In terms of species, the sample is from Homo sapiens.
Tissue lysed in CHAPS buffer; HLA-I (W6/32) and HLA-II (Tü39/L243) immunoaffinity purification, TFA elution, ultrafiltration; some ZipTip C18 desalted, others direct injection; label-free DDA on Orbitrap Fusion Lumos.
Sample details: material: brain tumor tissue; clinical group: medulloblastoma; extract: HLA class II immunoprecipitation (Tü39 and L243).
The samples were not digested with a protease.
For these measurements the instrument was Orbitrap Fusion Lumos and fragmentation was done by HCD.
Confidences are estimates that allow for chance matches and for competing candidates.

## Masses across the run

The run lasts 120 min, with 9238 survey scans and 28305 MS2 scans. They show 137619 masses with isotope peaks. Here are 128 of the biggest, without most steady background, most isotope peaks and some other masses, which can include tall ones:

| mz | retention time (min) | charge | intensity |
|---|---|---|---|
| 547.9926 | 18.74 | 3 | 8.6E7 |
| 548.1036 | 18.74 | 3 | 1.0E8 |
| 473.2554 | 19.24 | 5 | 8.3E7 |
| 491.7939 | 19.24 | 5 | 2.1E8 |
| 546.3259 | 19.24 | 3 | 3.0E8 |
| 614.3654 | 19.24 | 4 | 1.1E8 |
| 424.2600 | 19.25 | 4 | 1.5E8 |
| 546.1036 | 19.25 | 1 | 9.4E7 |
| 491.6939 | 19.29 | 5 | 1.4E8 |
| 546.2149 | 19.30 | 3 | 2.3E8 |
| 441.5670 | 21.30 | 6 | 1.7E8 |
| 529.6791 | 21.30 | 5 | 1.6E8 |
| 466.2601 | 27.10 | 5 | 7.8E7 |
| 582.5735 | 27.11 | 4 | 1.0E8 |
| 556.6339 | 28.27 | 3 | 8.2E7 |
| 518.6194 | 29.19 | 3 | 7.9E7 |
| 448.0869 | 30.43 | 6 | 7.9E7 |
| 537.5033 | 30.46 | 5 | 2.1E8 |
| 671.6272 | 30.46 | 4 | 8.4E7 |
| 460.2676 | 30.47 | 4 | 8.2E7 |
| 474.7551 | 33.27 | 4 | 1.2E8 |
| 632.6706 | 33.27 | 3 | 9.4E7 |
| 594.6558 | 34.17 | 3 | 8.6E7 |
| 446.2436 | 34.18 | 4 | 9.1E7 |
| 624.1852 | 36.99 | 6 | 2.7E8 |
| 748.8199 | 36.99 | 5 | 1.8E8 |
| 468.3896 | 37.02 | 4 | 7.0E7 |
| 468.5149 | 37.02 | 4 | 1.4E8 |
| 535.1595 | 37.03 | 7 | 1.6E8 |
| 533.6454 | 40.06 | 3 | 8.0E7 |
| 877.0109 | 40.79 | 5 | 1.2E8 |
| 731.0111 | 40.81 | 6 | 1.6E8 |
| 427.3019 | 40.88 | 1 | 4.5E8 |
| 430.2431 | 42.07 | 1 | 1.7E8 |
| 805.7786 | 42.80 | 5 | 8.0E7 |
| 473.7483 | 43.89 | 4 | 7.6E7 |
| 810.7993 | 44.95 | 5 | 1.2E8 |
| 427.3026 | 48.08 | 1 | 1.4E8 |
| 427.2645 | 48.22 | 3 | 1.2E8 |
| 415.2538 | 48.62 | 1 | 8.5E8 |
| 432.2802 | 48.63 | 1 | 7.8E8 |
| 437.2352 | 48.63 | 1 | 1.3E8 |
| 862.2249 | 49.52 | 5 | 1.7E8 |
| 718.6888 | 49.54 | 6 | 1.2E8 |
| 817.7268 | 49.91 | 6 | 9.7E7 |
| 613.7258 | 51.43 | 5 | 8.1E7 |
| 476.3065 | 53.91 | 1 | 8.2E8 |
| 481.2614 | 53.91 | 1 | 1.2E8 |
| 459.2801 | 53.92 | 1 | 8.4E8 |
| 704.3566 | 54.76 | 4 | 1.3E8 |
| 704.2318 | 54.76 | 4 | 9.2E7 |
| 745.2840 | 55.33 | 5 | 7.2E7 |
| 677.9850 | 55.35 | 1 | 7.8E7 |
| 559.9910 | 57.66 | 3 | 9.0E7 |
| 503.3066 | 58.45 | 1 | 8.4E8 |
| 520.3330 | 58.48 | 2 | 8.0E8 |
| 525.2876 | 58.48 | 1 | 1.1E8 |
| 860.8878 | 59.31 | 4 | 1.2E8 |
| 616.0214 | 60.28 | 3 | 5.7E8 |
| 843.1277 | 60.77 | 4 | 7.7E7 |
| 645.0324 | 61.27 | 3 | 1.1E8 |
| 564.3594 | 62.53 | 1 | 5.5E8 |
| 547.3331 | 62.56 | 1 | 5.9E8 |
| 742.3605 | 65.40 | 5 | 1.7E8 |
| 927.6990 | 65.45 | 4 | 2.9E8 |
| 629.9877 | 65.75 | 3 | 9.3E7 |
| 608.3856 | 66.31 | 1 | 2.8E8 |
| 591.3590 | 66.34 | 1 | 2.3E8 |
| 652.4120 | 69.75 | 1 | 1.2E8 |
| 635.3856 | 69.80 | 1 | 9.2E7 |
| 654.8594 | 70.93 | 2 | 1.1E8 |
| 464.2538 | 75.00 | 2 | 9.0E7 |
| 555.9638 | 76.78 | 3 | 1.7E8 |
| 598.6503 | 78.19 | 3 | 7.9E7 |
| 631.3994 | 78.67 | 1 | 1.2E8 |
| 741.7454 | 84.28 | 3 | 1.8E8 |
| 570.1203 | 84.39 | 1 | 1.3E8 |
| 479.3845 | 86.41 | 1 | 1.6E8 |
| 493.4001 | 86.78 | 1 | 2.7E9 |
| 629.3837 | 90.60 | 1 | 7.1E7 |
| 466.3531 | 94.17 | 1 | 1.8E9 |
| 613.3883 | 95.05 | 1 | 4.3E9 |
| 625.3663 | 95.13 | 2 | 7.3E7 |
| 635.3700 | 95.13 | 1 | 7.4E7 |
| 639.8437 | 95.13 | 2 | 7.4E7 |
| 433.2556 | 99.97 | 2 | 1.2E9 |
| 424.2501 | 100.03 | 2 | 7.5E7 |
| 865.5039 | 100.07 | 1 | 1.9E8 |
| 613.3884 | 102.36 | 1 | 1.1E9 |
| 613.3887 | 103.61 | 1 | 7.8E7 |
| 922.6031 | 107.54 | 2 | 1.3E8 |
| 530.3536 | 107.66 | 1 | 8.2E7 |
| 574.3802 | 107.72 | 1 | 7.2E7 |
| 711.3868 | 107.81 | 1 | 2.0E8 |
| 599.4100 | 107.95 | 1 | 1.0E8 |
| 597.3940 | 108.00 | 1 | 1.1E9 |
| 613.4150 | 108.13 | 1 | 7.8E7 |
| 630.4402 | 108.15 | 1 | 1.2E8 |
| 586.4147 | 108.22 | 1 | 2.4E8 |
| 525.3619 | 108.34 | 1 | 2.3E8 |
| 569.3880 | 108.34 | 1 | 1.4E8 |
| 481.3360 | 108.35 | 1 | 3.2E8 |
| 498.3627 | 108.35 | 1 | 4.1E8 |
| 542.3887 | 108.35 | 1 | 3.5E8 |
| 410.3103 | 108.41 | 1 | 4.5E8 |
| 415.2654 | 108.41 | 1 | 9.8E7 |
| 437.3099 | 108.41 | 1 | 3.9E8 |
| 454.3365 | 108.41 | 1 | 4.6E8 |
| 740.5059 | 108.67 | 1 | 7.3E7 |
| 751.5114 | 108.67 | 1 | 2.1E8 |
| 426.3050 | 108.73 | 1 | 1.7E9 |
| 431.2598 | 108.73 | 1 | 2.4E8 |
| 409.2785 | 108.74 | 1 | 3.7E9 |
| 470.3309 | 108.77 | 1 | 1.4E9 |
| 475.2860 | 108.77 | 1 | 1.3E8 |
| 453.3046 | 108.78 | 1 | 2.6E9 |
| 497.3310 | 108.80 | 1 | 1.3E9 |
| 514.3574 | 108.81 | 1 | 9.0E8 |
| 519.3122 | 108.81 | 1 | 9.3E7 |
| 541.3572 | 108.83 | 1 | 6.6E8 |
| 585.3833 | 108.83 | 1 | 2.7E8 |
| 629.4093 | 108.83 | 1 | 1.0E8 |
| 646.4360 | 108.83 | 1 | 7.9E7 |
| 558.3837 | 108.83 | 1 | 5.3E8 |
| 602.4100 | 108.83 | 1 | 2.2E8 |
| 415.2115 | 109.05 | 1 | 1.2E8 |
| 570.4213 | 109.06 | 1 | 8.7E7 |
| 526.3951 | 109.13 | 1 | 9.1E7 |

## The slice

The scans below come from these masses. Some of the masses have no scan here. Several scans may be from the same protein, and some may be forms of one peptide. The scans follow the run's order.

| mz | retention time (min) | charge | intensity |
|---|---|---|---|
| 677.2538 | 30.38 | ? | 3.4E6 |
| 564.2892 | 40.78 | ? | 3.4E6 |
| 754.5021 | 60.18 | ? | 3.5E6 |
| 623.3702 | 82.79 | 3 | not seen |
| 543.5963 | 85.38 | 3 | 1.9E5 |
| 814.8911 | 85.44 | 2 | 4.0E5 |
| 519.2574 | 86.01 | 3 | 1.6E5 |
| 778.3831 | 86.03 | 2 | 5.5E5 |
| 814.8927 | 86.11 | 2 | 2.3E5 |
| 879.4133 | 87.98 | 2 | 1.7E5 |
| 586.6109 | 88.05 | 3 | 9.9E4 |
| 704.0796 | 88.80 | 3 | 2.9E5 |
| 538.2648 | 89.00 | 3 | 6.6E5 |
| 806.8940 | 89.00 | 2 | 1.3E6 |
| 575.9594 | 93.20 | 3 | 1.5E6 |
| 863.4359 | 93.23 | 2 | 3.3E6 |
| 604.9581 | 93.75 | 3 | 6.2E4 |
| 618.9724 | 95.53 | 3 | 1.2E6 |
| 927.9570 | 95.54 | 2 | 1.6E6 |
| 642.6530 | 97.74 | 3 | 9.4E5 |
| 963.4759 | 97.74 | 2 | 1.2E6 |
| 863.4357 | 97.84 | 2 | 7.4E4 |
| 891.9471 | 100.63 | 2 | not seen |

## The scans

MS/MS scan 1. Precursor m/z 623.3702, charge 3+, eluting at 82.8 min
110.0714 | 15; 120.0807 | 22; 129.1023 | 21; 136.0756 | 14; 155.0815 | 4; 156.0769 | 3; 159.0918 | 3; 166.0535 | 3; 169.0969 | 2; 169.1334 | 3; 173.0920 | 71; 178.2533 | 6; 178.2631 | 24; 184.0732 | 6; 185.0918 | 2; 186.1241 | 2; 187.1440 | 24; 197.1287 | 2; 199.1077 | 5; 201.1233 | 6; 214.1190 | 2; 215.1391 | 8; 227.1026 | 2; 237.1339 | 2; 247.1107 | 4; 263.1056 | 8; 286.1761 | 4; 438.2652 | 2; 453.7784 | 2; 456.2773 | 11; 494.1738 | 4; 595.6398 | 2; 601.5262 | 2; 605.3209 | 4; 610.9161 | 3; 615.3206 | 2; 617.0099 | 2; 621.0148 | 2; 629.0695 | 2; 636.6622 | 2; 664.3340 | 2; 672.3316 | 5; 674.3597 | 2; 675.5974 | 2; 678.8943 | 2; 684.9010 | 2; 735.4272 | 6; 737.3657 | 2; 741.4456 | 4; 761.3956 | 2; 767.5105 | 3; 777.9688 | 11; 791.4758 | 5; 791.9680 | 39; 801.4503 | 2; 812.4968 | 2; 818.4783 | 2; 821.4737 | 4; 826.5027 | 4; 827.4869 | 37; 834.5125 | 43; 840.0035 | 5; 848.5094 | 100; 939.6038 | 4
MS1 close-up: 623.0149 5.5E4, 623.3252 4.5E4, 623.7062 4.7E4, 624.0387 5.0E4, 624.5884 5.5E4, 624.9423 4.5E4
Proposed peptide: TITSREIQTAVRLLLPG, probability 98%
Source protein: Histone H2B type 1-C/E/F/G/I (H2BC4, P62807) (or a close relative)
Marked peaks: 155.0815 y2-H2O | 173.0920 y2 | 187.1440 a2 | 197.1287 b2-H2O | 215.1391 b2 | 286.1761 y3 | 735.4272 b13++ | 767.5105 y7 | 791.9680 b14++ | 801.4503 b7 | 818.4783 y15-H2O++ | 827.4869 y15++ | 840.0035 b15-NH3++ | 848.5094 b15++ | 939.6038 y9

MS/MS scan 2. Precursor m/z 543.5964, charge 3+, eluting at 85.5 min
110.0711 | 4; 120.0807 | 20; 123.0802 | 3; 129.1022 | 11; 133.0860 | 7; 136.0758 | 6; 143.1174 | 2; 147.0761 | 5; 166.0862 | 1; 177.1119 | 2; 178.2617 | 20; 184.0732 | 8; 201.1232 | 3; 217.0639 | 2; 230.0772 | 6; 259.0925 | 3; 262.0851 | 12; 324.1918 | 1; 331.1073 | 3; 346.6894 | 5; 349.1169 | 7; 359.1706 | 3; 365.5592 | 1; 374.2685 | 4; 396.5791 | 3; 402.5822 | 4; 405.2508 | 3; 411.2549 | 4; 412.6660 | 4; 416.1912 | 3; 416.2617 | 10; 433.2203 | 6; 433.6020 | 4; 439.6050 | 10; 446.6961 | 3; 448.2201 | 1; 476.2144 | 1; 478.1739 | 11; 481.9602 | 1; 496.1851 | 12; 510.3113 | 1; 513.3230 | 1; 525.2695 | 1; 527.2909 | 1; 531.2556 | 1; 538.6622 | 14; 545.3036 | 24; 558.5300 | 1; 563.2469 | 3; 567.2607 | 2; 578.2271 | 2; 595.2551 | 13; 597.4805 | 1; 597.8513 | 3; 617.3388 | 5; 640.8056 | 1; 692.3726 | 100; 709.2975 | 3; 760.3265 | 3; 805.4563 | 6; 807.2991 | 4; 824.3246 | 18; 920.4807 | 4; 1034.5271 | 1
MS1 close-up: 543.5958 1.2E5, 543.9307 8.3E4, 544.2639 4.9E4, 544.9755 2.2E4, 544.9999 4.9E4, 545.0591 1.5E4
Proposed peptide: M(+15.99)NSFVNDIFERIAG, probability 99%
Source protein: Histone H2B type 1-C/E/F/G/I (H2BC4, P62807) (or a close relative)
Marked peaks: 120.0807 immonium F | 147.0761 y2 | 230.0772 internal-ND | 262.0851 b2 | 331.1073 b3-H2O | 346.6894 y6++ | 349.1169 b3 | 416.2617 y4 | 433.2203 internal-FER | 448.2201 internal-NSFV | 476.2144 internal-FVND | 478.1739 b4-H2O | 496.1851 b4 | 527.2909 y5-H2O | 531.2556 b5-CH4SO | 545.3036 y5 | 567.2607 a5 | 578.2271 b5-NH3 | 595.2551 b5 | 692.3726 y6 | 709.2975 b6 | 760.3265 b7-CH4SO | 805.4563 y7 | 807.2991 b7-NH3 | 824.3246 b7 | 920.4807 y8 | 1034.5271 y9

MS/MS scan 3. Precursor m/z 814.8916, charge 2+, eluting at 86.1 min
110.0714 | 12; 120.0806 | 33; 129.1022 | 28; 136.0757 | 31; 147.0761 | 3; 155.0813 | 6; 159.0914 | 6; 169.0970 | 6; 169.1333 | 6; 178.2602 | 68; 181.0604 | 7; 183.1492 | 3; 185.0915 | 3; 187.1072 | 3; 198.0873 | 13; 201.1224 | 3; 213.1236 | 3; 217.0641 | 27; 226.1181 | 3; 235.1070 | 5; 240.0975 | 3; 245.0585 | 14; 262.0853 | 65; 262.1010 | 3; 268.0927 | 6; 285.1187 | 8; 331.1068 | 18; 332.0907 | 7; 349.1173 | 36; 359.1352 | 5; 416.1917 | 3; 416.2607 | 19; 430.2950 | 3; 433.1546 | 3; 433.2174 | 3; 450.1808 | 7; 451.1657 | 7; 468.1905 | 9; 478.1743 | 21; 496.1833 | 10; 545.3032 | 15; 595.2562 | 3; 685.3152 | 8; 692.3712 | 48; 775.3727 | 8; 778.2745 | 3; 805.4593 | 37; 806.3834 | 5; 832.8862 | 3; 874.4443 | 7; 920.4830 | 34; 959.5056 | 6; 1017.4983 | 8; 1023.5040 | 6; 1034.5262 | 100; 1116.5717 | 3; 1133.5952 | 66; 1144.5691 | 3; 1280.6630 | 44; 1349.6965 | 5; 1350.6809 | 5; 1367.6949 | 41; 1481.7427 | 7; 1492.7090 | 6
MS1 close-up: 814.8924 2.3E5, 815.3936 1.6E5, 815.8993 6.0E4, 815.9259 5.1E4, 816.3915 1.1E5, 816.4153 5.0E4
The same neutral mass as scan 2, at another charge. Shared peaks include scan 2's b5, y2, y4, y5, y6, y7, y8 and y9.
Proposed peptide: M(+15.99)NSFVNDIFERIAG, probability 99%
Source protein: Histone H2B type 1-C/E/F/G/I (H2BC4, P62807) (or a close relative)
Marked peaks: 120.0806 immonium F | 147.0761 y2 | 198.0873 b2-CH4SO | 235.1070 internal-SF | 245.0585 b2-NH3 | 262.0853 b2 | 285.1187 b3-CH4SO | 331.1068 b3-H2O | 332.0907 b3-NH3 | 349.1173 b3 | 416.2607 y4 | 433.2174 internal-FER | 468.1905 a4 | 478.1743 b4-H2O | 496.1833 b4 | 545.3032 y5 | 595.2562 b5 | 685.3152 b11++ | 692.3712 y6 | 805.4593 y7 | 806.3834 p-NH3++ | 920.4830 y8 | 1017.4983 y9-NH3 | 1034.5262 y9 | 1116.5717 y10-NH3 | 1133.5952 y10 | 1280.6630 y11 | 1349.6965 y12-H2O | 1350.6809 y12-NH3 | 1367.6949 y12 | 1481.7427 y13

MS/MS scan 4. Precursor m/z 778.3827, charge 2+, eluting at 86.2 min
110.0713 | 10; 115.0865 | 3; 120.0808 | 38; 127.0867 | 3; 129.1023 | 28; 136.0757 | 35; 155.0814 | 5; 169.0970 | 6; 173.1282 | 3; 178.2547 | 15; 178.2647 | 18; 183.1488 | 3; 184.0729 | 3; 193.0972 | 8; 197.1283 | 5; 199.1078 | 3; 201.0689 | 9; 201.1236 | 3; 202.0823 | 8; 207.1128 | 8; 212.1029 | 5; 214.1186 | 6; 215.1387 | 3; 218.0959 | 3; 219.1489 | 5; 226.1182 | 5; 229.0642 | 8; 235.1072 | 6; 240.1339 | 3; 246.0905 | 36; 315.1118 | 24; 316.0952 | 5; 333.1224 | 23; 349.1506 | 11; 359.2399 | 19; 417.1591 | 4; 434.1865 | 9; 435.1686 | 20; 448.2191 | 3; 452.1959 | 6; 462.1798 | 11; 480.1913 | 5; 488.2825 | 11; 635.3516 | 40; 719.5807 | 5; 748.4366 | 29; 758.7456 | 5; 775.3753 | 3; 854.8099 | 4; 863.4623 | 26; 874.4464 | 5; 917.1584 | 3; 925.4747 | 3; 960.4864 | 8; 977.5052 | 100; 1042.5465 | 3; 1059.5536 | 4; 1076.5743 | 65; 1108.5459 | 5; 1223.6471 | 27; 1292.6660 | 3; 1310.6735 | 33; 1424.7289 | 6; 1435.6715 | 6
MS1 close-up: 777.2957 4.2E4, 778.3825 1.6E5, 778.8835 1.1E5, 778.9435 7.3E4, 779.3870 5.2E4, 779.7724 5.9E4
Proposed peptide: MNSFVNDIFERIA, probability 99%
Source protein: Histone H2B type 1-C/E/F/G/I (H2BC4, P62807) (or a close relative)
Marked peaks: 120.0808 immonium F | 184.0729 internal-NS-H2O | 202.0823 internal-NS | 207.1128 internal-SF-CO | 214.1186 internal-VN | 218.0959 a2 | 229.0642 b2-NH3 | 235.1072 internal-SF | 246.0905 b2 | 315.1118 b3-H2O | 316.0952 b3-NH3 | 333.1224 b3 | 349.1506 internal-NSF | 359.2399 y3 | 448.2191 internal-NSFV | 452.1959 a4 | 462.1798 b4-H2O | 480.1913 b4 | 488.2825 y4 | 635.3516 y5 | 748.4366 y6 | 863.4623 y7 | 960.4864 y8-NH3 | 977.5052 y8 | 1059.5536 y9-NH3 | 1076.5743 y9 | 1223.6471 y10 | 1292.6660 y11-H2O | 1310.6735 y11 | 1424.7289 y12

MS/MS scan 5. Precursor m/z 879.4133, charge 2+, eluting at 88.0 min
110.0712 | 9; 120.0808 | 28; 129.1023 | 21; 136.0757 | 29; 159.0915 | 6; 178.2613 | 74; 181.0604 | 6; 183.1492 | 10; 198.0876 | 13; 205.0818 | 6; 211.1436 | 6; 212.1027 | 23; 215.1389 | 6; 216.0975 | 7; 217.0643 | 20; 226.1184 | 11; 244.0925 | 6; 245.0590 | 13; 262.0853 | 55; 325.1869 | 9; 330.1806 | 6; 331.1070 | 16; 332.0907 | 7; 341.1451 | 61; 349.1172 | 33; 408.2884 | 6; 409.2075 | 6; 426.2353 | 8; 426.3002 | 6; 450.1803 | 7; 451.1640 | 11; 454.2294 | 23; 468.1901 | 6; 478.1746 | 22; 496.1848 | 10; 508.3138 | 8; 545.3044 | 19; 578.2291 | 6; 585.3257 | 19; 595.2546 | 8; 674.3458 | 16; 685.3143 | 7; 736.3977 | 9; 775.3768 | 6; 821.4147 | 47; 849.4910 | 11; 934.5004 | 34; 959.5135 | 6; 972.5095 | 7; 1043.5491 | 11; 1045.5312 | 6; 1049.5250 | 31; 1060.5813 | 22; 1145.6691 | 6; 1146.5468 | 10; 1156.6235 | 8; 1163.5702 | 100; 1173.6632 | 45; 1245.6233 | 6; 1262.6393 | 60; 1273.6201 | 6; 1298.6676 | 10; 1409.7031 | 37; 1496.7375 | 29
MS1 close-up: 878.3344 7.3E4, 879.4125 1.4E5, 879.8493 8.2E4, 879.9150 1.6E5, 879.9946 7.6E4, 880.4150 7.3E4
Relative to scan 3, the neutral mass is about 129.04 Da heavier. Recurring here: scan 3's b2, b3, b4, b5 and b11++. Moved by the same mass: that scan's y4 to 545.3044 (y5 here), y5 to 674.3458 (y6 here), y6 to 821.4147 (y7 here), y7 to 934.5004 (y8 here), y8 to 1049.5250 (y9 here).
Proposed peptide: M(+15.99)NSFVNDIFERIAGE, probability 99%
Source protein: Histone H2B type 1-C/E/F/G/I (H2BC4, P62807) (or a close relative)
Marked peaks: 120.0808 immonium F | 198.0876 b2-CH4SO | 205.0818 y2 | 245.0590 b2-NH3 | 262.0853 b2 | 331.1070 b3-H2O | 332.0907 b3-NH3 | 349.1172 b3 | 468.1901 a4 | 478.1746 b4-H2O | 496.1848 b4 | 545.3044 y5 | 578.2291 b5-NH3 | 595.2546 b5 | 674.3458 y6 | 685.3143 b11++ | 821.4147 y7 | 934.5004 y8 | 1049.5250 y9 | 1146.5468 y10-NH3 | 1163.5702 y10 | 1262.6393 y11 | 1409.7031 y12 | 1496.7375 y13

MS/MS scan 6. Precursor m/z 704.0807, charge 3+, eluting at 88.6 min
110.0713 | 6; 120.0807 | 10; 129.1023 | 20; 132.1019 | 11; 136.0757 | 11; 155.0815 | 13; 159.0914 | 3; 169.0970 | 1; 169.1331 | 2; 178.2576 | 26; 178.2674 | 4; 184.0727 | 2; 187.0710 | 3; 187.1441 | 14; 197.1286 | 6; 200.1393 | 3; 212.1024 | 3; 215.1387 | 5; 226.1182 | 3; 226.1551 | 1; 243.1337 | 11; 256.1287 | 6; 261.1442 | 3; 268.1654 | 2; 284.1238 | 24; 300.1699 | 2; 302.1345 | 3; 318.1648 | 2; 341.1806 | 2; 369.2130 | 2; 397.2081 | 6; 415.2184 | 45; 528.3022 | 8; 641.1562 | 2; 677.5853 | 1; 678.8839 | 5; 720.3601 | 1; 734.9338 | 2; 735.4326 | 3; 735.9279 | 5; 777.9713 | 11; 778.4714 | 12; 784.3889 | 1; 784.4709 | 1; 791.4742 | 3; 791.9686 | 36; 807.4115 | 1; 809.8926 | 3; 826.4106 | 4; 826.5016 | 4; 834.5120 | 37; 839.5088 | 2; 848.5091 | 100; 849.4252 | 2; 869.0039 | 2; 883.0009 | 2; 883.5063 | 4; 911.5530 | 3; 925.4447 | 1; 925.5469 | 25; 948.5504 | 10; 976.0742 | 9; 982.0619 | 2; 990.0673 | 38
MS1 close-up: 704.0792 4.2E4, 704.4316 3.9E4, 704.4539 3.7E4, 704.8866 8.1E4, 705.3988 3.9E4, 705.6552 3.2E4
Compared with scan 1, the neutral mass is about 242.13 Da heavier. The peaks in common include scan 1's b2, b14++ and b15++. Shifted by that mass, divided by the ion's charge: that scan's y2 to 415.2184 (y4 here), y3 to 528.3022 (y5 here), y15++ to 948.5504 (y17++ here).
Proposed peptide: TITSREIQTAVRLLLPGEL, probability 90%
Source protein: Histone H2B type 1-C/E/F/G/I (H2BC4, P62807) (or a close relative)
Marked peaks: 132.1019 y1 | 155.0815 internal-PG | 187.0710 internal-GE | 187.1441 a2 | 197.1286 b2-H2O | 215.1387 b2 | 243.1337 y2-H2O | 261.1442 y2 | 268.1654 internal-LPG | 284.1238 internal-PGE | 318.1648 y3 | 397.2081 y4-H2O | 415.2184 y4 | 528.3022 y5 | 678.8839 b12++ | 791.9686 b14++ | 839.5088 b15-H2O++ | 848.5091 b15++ | 925.5469 b17++ | 948.5504 y17++ | 990.0673 b18++

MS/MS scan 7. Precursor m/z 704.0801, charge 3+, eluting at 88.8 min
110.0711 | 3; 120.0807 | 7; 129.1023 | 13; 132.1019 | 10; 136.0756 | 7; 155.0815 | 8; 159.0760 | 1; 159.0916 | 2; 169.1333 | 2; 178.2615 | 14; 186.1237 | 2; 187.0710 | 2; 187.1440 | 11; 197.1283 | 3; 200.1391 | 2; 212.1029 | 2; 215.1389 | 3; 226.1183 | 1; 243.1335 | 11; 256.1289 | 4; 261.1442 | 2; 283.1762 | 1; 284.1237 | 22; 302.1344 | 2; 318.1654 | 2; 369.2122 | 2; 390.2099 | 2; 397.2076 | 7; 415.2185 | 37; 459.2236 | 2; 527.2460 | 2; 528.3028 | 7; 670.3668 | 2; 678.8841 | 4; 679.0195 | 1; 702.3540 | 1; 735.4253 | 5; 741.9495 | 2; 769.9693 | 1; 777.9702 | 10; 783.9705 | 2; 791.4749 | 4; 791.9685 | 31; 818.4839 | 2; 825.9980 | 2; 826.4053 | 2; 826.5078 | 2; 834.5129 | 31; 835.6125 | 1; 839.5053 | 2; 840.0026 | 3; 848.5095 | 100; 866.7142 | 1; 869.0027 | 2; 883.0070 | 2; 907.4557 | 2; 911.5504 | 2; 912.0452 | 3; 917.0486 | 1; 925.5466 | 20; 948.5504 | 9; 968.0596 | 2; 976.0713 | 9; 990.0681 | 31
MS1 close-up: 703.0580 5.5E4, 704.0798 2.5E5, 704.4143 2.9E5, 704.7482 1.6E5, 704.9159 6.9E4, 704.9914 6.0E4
Same precursor as scan 6 and at about the same time. The peaks in common include scan 6's b17++, b18++, y1, y2, y3, y4, y5 and y17++.
Proposed peptide: TITSREIQTAVRLLLPGEL, probability 90%
Source protein: Histone H2B type 1-C/E/F/G/I (H2BC4, P62807) (or a close relative)
Marked peaks: 132.1019 y1 | 155.0815 internal-PG | 159.0760 internal-GE-CO | 187.0710 internal-GE | 187.1440 a2 | 197.1283 b2-H2O | 215.1389 b2 | 243.1335 y2-H2O | 261.1442 y2 | 284.1237 internal-PGE | 318.1654 y3 | 397.2076 y4-H2O | 415.2185 y4 | 528.3028 y5 | 670.3668 b12-NH3++ | 678.8841 b12++ | 735.4253 b13++ | 791.9685 b14++ | 839.5053 b15-H2O++ | 840.0026 b15-NH3++ | 848.5095 b15++ | 925.5466 b17++ | 948.5504 y17++ | 990.0681 b18++

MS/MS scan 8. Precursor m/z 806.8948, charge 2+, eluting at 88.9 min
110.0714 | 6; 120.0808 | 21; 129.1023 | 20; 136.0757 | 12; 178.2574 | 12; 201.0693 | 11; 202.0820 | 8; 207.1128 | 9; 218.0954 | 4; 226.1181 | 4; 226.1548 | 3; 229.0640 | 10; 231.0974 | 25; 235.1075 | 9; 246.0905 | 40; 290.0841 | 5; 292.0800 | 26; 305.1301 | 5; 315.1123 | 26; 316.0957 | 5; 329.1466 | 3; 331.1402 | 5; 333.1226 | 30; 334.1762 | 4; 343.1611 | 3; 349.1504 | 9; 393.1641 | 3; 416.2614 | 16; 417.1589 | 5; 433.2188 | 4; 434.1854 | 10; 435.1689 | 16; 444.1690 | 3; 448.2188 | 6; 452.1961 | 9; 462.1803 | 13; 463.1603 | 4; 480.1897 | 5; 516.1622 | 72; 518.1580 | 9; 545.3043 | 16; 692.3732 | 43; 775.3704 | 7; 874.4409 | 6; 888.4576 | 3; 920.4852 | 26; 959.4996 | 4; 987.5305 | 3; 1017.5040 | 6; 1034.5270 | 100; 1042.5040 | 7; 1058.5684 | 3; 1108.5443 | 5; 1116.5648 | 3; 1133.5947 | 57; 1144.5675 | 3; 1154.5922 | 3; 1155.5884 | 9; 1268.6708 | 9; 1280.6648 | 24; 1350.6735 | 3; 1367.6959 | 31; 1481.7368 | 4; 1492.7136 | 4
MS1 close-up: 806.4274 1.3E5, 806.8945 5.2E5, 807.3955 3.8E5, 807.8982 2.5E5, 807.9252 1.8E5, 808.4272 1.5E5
Against scan 2, the neutral mass is about 15.99 Da lighter. The peaks in common include that scan's y4, y5, y6, y8 and y9. Shifted by that mass: scan 2's b2 to 246.0905, b3 to 333.1226, b4 to 480.1897.
Proposed peptide: MNSFVNDIFERIAG, probability 99%
Source protein: Histone H2B type 1-C/E/F/G/I (H2BC4, P62807) (or a close relative)
Marked peaks: 120.0808 immonium F | 202.0820 internal-NS | 207.1128 internal-SF-CO | 218.0954 a2 | 229.0640 b2-NH3 | 235.1075 internal-SF | 246.0905 b2 | 305.1301 a3 | 315.1123 b3-H2O | 316.0957 b3-NH3 | 329.1466 internal-VND | 331.1402 internal-NSF-H2O | 333.1226 b3 | 334.1762 internal-SFV | 343.1611 internal-NDI | 349.1504 internal-NSF | 416.2614 y4 | 433.2188 internal-FER | 448.2188 internal-NSFV | 452.1961 a4 | 462.1803 b4-H2O | 463.1603 b4-NH3 | 480.1897 b4 | 545.3043 y5 | 692.3732 y6 | 920.4852 y8 | 1017.5040 y9-NH3 | 1034.5270 y9 | 1116.5648 y10-NH3 | 1133.5947 y10 | 1280.6648 y11 | 1350.6735 y12-NH3 | 1367.6959 y12 | 1481.7368 y13

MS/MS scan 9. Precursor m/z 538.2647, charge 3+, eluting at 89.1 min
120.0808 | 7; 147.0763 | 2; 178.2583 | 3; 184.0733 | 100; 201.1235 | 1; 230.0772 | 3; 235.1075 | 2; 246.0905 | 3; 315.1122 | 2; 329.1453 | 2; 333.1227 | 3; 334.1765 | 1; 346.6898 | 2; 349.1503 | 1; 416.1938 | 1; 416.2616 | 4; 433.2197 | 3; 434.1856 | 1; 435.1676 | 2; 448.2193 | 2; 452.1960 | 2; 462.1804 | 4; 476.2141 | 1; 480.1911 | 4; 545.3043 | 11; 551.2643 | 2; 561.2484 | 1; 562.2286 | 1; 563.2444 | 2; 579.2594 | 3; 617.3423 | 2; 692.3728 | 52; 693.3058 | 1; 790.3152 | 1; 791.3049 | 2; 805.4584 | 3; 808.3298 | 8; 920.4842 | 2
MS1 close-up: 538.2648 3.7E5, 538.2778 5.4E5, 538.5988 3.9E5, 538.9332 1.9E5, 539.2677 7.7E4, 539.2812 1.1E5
Same neutral mass as scan 8, at another charge and at about the same time. Recurring here: scan 8's b2, b3, b4, y4, y5, y6 and y8.
Proposed peptide: MNSFVNDIFERIAG, probability 99%
Source protein: Histone H2B type 1-C/E/F/G/I (H2BC4, P62807) (or a close relative)
Marked peaks: 120.0808 immonium F | 147.0763 y2 | 230.0772 internal-ND | 235.1075 internal-SF | 246.0905 b2 | 315.1122 b3-H2O | 329.1453 internal-VND | 333.1227 b3 | 334.1765 internal-SFV | 346.6898 y6++ | 349.1503 internal-NSF | 416.2616 y4 | 433.2197 internal-FER | 448.2193 internal-NSFV | 452.1960 a4 | 462.1804 b4-H2O | 476.2141 internal-FVND | 480.1911 b4 | 545.3043 y5 | 551.2643 a5 | 561.2484 b5-H2O | 562.2286 b5-NH3 | 579.2594 b5 | 692.3728 y6 | 693.3058 b6 | 790.3152 b7-H2O | 791.3049 b7-NH3 | 805.4584 y7 | 808.3298 b7 | 920.4842 y8

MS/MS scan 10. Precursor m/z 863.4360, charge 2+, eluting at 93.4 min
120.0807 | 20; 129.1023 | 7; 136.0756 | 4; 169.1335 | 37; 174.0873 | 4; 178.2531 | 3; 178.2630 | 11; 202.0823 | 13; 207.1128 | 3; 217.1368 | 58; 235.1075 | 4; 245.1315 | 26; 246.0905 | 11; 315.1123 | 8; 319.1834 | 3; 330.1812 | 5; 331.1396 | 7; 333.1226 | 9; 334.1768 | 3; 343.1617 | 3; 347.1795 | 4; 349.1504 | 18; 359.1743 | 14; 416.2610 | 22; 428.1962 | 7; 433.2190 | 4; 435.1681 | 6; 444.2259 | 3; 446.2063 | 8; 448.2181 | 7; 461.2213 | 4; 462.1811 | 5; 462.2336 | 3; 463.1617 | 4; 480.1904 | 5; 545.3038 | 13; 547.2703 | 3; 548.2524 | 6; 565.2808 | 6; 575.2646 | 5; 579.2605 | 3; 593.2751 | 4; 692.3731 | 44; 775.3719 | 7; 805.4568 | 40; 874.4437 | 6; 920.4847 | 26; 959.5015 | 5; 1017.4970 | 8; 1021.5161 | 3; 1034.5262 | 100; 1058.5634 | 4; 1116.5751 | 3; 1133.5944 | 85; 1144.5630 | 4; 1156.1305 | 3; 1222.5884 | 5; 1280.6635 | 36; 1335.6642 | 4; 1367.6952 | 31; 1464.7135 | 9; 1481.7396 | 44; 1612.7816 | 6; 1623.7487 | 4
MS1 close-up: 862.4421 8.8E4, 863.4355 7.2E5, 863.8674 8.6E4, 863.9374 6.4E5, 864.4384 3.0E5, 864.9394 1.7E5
Relative to scan 8, this peptide measures about 113.08 Da heavier. Recurring here: that scan's y5, y6, y8, y9, y10, y11, y12 and y13. Moved by the same mass: that scan's b2 to 359.1743 (b3 here), b3 to 446.2063 (b4 here), b4 to 593.2751 (b5 here).
Proposed peptide: IMNSFVNDIFERIAG, probability 99%
Source protein: Histone H2B type 1-C/E/F/G/I (H2BC4, P62807) (or a close relative)
Marked peaks: 120.0807 immonium F | 174.0873 internal-NS-CO | 202.0823 internal-NS | 207.1128 internal-SF-CO | 217.1368 a2 | 235.1075 internal-SF | 245.1315 b2 | 246.0905 internal-MN | 315.1123 internal-MNS-H2O | 331.1396 internal-NSF-H2O | 333.1226 internal-MNS | 334.1768 internal-SFV | 343.1617 internal-NDI | 349.1504 internal-NSF | 359.1743 b3 | 416.2610 y4 | 428.1962 b4-H2O | 433.2190 internal-FER | 446.2063 b4 | 448.2181 internal-NSFV | 480.1904 internal-MNSF | 545.3038 y5 | 565.2808 a5 | 575.2646 b5-H2O | 593.2751 b5 | 692.3731 y6 | 805.4568 y7 | 920.4847 y8 | 1017.4970 y9-NH3 | 1034.5262 y9 | 1116.5751 y10-NH3 | 1133.5944 y10 | 1280.6635 y11 | 1367.6952 y12 | 1464.7135 y13-NH3 | 1481.7396 y13 | 1612.7816 y14

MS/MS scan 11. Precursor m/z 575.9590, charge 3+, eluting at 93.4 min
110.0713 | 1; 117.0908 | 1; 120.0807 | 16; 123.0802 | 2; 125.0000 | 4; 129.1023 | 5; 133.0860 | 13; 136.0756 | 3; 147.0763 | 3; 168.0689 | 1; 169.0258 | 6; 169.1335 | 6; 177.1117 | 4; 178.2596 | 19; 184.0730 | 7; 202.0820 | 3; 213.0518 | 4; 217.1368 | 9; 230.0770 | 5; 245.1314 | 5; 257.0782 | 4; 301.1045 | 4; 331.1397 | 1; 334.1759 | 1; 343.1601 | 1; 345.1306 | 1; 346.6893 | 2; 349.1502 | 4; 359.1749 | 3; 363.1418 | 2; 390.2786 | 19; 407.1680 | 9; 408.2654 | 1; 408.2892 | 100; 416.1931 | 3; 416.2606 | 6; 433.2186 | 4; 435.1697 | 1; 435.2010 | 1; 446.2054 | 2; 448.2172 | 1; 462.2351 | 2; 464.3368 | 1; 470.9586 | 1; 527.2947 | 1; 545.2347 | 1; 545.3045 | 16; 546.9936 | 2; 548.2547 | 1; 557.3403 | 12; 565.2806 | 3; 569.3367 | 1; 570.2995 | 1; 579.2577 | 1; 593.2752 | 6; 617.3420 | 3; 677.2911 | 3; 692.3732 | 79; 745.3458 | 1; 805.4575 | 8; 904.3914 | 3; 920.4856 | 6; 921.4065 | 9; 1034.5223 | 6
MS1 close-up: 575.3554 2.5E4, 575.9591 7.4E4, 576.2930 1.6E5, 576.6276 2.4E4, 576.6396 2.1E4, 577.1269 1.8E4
Same neutral mass as scan 10, in a different charge state and at about the same time. Recurring here: scan 10's b4, b5, y4, y5, y6, y7, y8 and y9.
Proposed peptide: IMNSFVNDIFERIAG, probability 99%
Source protein: Histone H2B type 1-C/E/F/G/I (H2BC4, P62807) (or a close relative)
Marked peaks: 120.0807 immonium F | 147.0763 y2 | 217.1368 a2 | 245.1314 b2 | 331.1397 internal-NSF-H2O | 334.1759 internal-SFV | 343.1601 internal-NDI | 346.6893 y6++ | 349.1502 internal-NSF | 359.1749 b3 | 416.2606 y4 | 433.2186 internal-FER | 446.2054 b4 | 448.2172 internal-NSFV | 527.2947 y5-H2O | 545.3045 y5 | 565.2806 a5 | 593.2752 b5 | 692.3732 y6 | 805.4575 y7 | 904.3914 b8-NH3 | 920.4856 y8 | 921.4065 b8 | 1034.5223 y9

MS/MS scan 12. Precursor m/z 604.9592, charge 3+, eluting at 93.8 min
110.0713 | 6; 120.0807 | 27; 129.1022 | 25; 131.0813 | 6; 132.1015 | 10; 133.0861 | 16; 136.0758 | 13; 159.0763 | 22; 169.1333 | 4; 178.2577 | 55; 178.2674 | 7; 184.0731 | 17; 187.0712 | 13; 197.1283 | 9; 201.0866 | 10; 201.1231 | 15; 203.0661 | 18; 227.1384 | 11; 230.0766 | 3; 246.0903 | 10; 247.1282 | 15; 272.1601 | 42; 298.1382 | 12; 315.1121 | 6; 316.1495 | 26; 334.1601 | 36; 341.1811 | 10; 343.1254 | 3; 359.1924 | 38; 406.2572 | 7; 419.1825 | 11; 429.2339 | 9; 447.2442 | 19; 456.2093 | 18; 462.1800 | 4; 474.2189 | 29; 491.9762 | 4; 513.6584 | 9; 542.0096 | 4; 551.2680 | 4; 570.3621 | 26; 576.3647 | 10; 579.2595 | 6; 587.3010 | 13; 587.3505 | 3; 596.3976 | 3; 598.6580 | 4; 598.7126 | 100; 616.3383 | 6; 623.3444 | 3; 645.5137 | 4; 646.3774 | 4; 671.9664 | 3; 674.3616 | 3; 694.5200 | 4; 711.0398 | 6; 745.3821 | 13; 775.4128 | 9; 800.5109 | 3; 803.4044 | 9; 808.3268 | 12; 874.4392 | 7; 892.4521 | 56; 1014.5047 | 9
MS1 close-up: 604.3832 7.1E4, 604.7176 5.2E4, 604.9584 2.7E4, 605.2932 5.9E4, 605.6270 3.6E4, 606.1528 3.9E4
Against scan 8, the neutral mass is about 200.08 Da heavier. Shared peaks include scan 8's b2. Moved by the same mass: scan 8's y4 to 616.3383 (y6 here), y5 to 745.3821 (y7 here), y6 to 892.4521 (y8 here).
Proposed peptide: MNSFVNDIFERIAGEA, probability 90%
Source protein: Histone H2B type 1-C/E/F/G/I (H2BC4, P62807) (or a close relative)
Marked peaks: 120.0807 immonium F | 201.0866 y2-H2O | 246.0903 b2 | 315.1121 b3-H2O | 462.1800 b4-H2O | 579.2595 b5 | 616.3383 y6 | 745.3821 y7 | 808.3268 b7 | 874.4392 y8-H2O | 892.4521 y8

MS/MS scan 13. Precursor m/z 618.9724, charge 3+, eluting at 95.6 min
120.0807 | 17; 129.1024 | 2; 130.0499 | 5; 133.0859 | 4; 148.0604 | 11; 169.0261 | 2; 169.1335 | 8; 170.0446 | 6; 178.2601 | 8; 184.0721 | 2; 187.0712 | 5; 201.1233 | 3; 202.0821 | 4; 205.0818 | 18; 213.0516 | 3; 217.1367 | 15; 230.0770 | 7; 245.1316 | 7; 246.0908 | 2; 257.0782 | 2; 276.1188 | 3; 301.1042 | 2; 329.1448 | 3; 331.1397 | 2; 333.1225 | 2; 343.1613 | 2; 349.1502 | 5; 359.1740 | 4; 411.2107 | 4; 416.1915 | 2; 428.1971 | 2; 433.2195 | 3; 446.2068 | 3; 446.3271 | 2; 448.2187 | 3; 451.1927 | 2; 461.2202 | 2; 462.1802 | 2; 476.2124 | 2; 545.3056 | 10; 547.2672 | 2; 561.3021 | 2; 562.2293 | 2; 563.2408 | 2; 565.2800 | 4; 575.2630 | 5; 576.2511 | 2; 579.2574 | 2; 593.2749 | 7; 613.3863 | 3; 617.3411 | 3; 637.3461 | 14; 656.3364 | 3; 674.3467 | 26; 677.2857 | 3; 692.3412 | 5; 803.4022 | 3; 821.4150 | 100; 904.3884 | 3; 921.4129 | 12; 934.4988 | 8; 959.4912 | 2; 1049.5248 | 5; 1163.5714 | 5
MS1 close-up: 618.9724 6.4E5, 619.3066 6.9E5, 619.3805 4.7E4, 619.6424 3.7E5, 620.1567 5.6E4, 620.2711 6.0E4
Relative to scan 10, this peptide measures about 129.04 Da heavier. Recurring here: that scan's b2, b3, b4 and b5. Shifted by that mass: scan 10's y4 to 545.3056 (y5 here), y5 to 674.3467 (y6 here), y6 to 821.4150 (y7 here), y7 to 934.4988 (y8 here), y8 to 1049.5248 (y9 here).
Proposed peptide: IMNSFVNDIFERIAGE, probability 99%
Source protein: Histone H2B type 1-C/E/F/G/I (H2BC4, P62807) (or a close relative)
Marked peaks: 120.0807 immonium F | 130.0499 y1-H2O | 148.0604 y1 | 184.0721 internal-NS-H2O | 187.0712 y2-H2O | 202.0821 internal-NS | 205.0818 y2 | 217.1367 a2 | 230.0770 internal-ND | 245.1316 b2 | 246.0908 internal-MN | 276.1188 y3 | 329.1448 internal-VND | 331.1397 internal-NSF-H2O | 333.1225 internal-MNS | 343.1613 internal-NDI | 349.1502 internal-NSF | 359.1740 b3 | 411.2107 y7++ | 428.1971 b4-H2O | 433.2195 internal-FER | 446.2068 b4 | 448.2187 internal-NSFV | 476.2124 internal-FVND | 545.3056 y5 | 565.2800 a5 | 575.2630 b5-H2O | 576.2511 b5-NH3 | 593.2749 b5 | 656.3364 y6-H2O | 674.3467 y6 | 692.3412 b6 | 803.4022 y7-H2O | 821.4150 y7 | 904.3884 b8-NH3 | 921.4129 b8 | 934.4988 y8 | 1049.5248 y9 | 1163.5714 y10

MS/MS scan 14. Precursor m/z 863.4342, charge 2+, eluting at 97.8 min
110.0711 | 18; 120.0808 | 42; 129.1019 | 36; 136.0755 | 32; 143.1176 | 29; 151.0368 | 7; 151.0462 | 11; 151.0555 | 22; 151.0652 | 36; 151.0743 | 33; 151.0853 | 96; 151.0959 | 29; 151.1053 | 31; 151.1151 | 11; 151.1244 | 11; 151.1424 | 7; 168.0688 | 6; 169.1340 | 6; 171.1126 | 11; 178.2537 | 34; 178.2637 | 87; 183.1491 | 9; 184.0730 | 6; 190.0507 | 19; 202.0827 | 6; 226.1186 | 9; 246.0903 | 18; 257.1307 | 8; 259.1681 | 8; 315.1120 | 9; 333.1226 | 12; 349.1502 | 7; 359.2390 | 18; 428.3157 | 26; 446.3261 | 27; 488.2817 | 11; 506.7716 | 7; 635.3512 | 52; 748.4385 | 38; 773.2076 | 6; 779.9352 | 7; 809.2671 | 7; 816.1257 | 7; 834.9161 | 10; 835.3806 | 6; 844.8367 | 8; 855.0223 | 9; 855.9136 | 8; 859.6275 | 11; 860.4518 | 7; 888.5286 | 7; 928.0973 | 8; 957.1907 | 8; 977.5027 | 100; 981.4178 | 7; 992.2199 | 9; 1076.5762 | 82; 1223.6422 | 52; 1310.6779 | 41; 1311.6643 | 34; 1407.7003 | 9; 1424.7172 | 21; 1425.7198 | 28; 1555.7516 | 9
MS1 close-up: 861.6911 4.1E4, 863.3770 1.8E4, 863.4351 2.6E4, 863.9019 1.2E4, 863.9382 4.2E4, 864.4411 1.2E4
Relative to scan 4, this peptide measures about 170.10 Da heavier. Shared peaks include scan 4's y4, y5, y6, y8, y9, y10, y11 and y12.
Proposed peptide: GIMNSFVNDIFERIA, probability 99%
Source protein: Histone H2B type 1-C/E/F/G/I (H2BC4, P62807) (or a close relative)
Marked peaks: 120.0808 immonium F | 143.1176 a2 | 171.1126 b2 | 315.1120 internal-MNS-H2O | 333.1226 internal-MNS | 349.1502 internal-NSF | 359.2390 y3 | 488.2817 y4 | 635.3512 y5 | 748.4385 y6 | 834.9161 y14++ | 977.5027 y8 | 1076.5762 y9 | 1223.6422 y10 | 1310.6779 y11 | 1407.7003 y12-NH3 | 1424.7172 y12 | 1425.7198 y12 isotope | 1555.7516 y13

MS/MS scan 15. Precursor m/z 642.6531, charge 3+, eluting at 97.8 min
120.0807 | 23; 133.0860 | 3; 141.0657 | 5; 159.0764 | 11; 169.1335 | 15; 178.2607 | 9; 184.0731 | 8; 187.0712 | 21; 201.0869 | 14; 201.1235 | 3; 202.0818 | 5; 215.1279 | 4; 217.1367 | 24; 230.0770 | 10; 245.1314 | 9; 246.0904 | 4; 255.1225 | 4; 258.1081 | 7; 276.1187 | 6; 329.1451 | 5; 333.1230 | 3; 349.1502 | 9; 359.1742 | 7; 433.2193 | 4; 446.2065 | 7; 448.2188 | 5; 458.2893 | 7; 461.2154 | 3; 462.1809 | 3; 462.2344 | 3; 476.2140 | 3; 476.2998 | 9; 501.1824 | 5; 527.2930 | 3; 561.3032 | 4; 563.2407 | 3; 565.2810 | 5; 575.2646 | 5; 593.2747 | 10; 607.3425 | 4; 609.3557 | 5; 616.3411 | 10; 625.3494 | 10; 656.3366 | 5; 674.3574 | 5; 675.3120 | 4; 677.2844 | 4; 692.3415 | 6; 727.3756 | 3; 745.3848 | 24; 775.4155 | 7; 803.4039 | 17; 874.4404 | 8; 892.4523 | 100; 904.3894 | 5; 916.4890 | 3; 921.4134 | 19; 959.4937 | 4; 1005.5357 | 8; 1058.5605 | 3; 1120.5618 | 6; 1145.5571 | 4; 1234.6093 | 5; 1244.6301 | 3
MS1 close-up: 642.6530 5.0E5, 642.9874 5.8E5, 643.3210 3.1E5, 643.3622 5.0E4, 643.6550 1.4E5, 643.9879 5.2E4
Against scan 13, this peptide measures about 71.04 Da heavier. Recurring here: scan 13's b2, b3, b4, b5, b6 and b8. Moved by the same mass: that scan's y2 to 276.1187 (y3 here), y5 to 616.3411 (y6 here), y6 to 745.3848 (y7 here), y7 to 892.4523 (y8 here), y8 to 1005.5357 (y9 here).
Proposed peptide: IMNSFVNDIFERIAGEA, probability 99%
Source protein: Histone H2B type 1-C/E/F/G/I (H2BC4, P62807) (or a close relative)
Marked peaks: 120.0807 immonium F | 159.0764 internal-GE-CO | 184.0731 internal-NS-H2O | 187.0712 internal-GE | 201.0869 y2-H2O | 202.0818 internal-NS | 217.1367 a2 | 230.0770 internal-ND | 245.1314 b2 | 246.0904 internal-MN | 258.1081 y3-H2O | 276.1187 y3 | 329.1451 y4-H2O | 333.1230 internal-MNS | 349.1502 internal-NSF | 359.1742 b3 | 433.2193 internal-FER | 446.2065 b4 | 448.2188 internal-NSFV | 476.2140 internal-FVND | 565.2810 a5 | 575.2646 b5-H2O | 593.2747 b5 | 616.3411 y6 | 675.3120 b6-NH3 | 692.3415 b6 | 727.3756 y7-H2O | 745.3848 y7 | 874.4404 y8-H2O | 892.4523 y8 | 904.3894 b8-NH3 | 921.4134 b8 | 1005.5357 y9 | 1120.5618 y10 | 1234.6093 y11

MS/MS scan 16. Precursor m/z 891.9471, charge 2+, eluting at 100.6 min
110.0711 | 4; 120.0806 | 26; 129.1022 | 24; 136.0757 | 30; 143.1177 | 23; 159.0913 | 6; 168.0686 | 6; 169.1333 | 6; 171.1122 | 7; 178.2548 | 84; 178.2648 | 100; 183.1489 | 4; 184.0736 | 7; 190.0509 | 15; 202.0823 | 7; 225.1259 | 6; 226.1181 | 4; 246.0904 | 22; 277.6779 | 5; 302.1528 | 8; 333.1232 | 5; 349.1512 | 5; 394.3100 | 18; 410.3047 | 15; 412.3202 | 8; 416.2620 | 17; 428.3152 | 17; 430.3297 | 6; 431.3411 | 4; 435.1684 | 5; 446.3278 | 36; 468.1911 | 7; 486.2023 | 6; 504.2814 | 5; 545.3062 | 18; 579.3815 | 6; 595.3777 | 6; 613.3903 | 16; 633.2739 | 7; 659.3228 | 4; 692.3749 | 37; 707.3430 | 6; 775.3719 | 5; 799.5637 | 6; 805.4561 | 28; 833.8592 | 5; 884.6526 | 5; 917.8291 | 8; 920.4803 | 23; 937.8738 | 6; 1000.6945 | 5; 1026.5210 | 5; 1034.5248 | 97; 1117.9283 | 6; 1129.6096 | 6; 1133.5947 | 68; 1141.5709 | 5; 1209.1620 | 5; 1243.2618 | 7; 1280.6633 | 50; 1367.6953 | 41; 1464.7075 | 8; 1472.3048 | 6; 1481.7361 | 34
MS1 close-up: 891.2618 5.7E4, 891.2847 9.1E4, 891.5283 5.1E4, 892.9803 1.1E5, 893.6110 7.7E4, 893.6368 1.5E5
Against scan 10, this peptide measures about 57.02 Da heavier. Shared peaks include scan 10's y6, y7, y8, y9, y10, y11, y12 and y13. Shifted by that mass: scan 10's b2 to 302.1528 (b3 here).
Proposed peptide: GIMNSFVNDIFERIAG, probability 99%
Source protein: Histone H2B type 1-C/E/F/G/I (H2BC4, P62807) (or a close relative)
Marked peaks: 120.0806 immonium F | 143.1177 a2 | 171.1122 b2 | 184.0736 internal-NS-H2O | 202.0823 internal-NS | 246.0904 internal-MN | 302.1528 b3 | 333.1232 internal-MNS | 349.1512 internal-NSF | 416.2620 y4 | 486.2023 b5-NH3 | 545.3062 y5 | 633.2739 b6-NH3 | 692.3749 y6 | 805.4561 y7 | 920.4803 y8 | 1034.5248 y9 | 1133.5947 y10 | 1280.6633 y11 | 1367.6953 y12 | 1464.7075 y13-NH3 | 1481.7361 y13

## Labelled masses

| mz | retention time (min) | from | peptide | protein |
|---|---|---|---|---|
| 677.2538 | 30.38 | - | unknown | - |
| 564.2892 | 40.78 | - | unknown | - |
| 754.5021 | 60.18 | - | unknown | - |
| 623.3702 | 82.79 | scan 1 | TITSREIQTAVRLLLPG | H2BC4 (or a close relative) |
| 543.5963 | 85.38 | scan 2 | M(+15.99)NSFVNDIFERIAG | H2BC4 (or a close relative) |
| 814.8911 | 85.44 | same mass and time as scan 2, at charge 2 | M(+15.99)NSFVNDIFERIAG | H2BC4 (or a close relative) |
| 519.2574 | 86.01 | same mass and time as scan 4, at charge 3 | MNSFVNDIFERIA | H2BC4 (or a close relative) |
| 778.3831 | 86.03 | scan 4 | MNSFVNDIFERIA | H2BC4 (or a close relative) |
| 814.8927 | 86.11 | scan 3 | M(+15.99)NSFVNDIFERIAG | H2BC4 (or a close relative) |
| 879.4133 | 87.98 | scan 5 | M(+15.99)NSFVNDIFERIAGE | H2BC4 (or a close relative) |
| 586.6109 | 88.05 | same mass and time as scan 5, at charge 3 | M(+15.99)NSFVNDIFERIAGE | H2BC4 (or a close relative) |
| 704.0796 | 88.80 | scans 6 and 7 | TITSREIQTAVRLLLPGEL | H2BC4 (or a close relative) |
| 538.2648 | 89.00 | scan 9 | MNSFVNDIFERIAG | H2BC4 (or a close relative) |
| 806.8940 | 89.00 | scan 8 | MNSFVNDIFERIAG | H2BC4 (or a close relative) |
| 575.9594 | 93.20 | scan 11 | IMNSFVNDIFERIAG | H2BC4 (or a close relative) |
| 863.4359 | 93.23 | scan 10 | IMNSFVNDIFERIAG | H2BC4 (or a close relative) |
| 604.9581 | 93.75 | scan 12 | MNSFVNDIFERIAGEA | H2BC4 (or a close relative) |
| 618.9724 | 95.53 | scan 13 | IMNSFVNDIFERIAGE | H2BC4 (or a close relative) |
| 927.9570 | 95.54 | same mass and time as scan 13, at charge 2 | IMNSFVNDIFERIAGE | H2BC4 (or a close relative) |
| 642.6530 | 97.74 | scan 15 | IMNSFVNDIFERIAGEA | H2BC4 (or a close relative) |
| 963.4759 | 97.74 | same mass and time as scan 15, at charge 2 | IMNSFVNDIFERIAGEA | H2BC4 (or a close relative) |
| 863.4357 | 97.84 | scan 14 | GIMNSFVNDIFERIA | H2BC4 (or a close relative) |
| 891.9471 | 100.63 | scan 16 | GIMNSFVNDIFERIAG | H2BC4 (or a close relative) |

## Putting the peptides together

- Scans 1, 2, 3, 4, 5, 6, 7, 8, 9, 10, 11, 12, 13, 14, 15 and 16: 11 peptides of Histone H2B type 1-C/E/F/G/I (H2BC4, P62807). These scans cover residues 61-78 and 89-107 of its 126 residues. Each could also come from a close relative.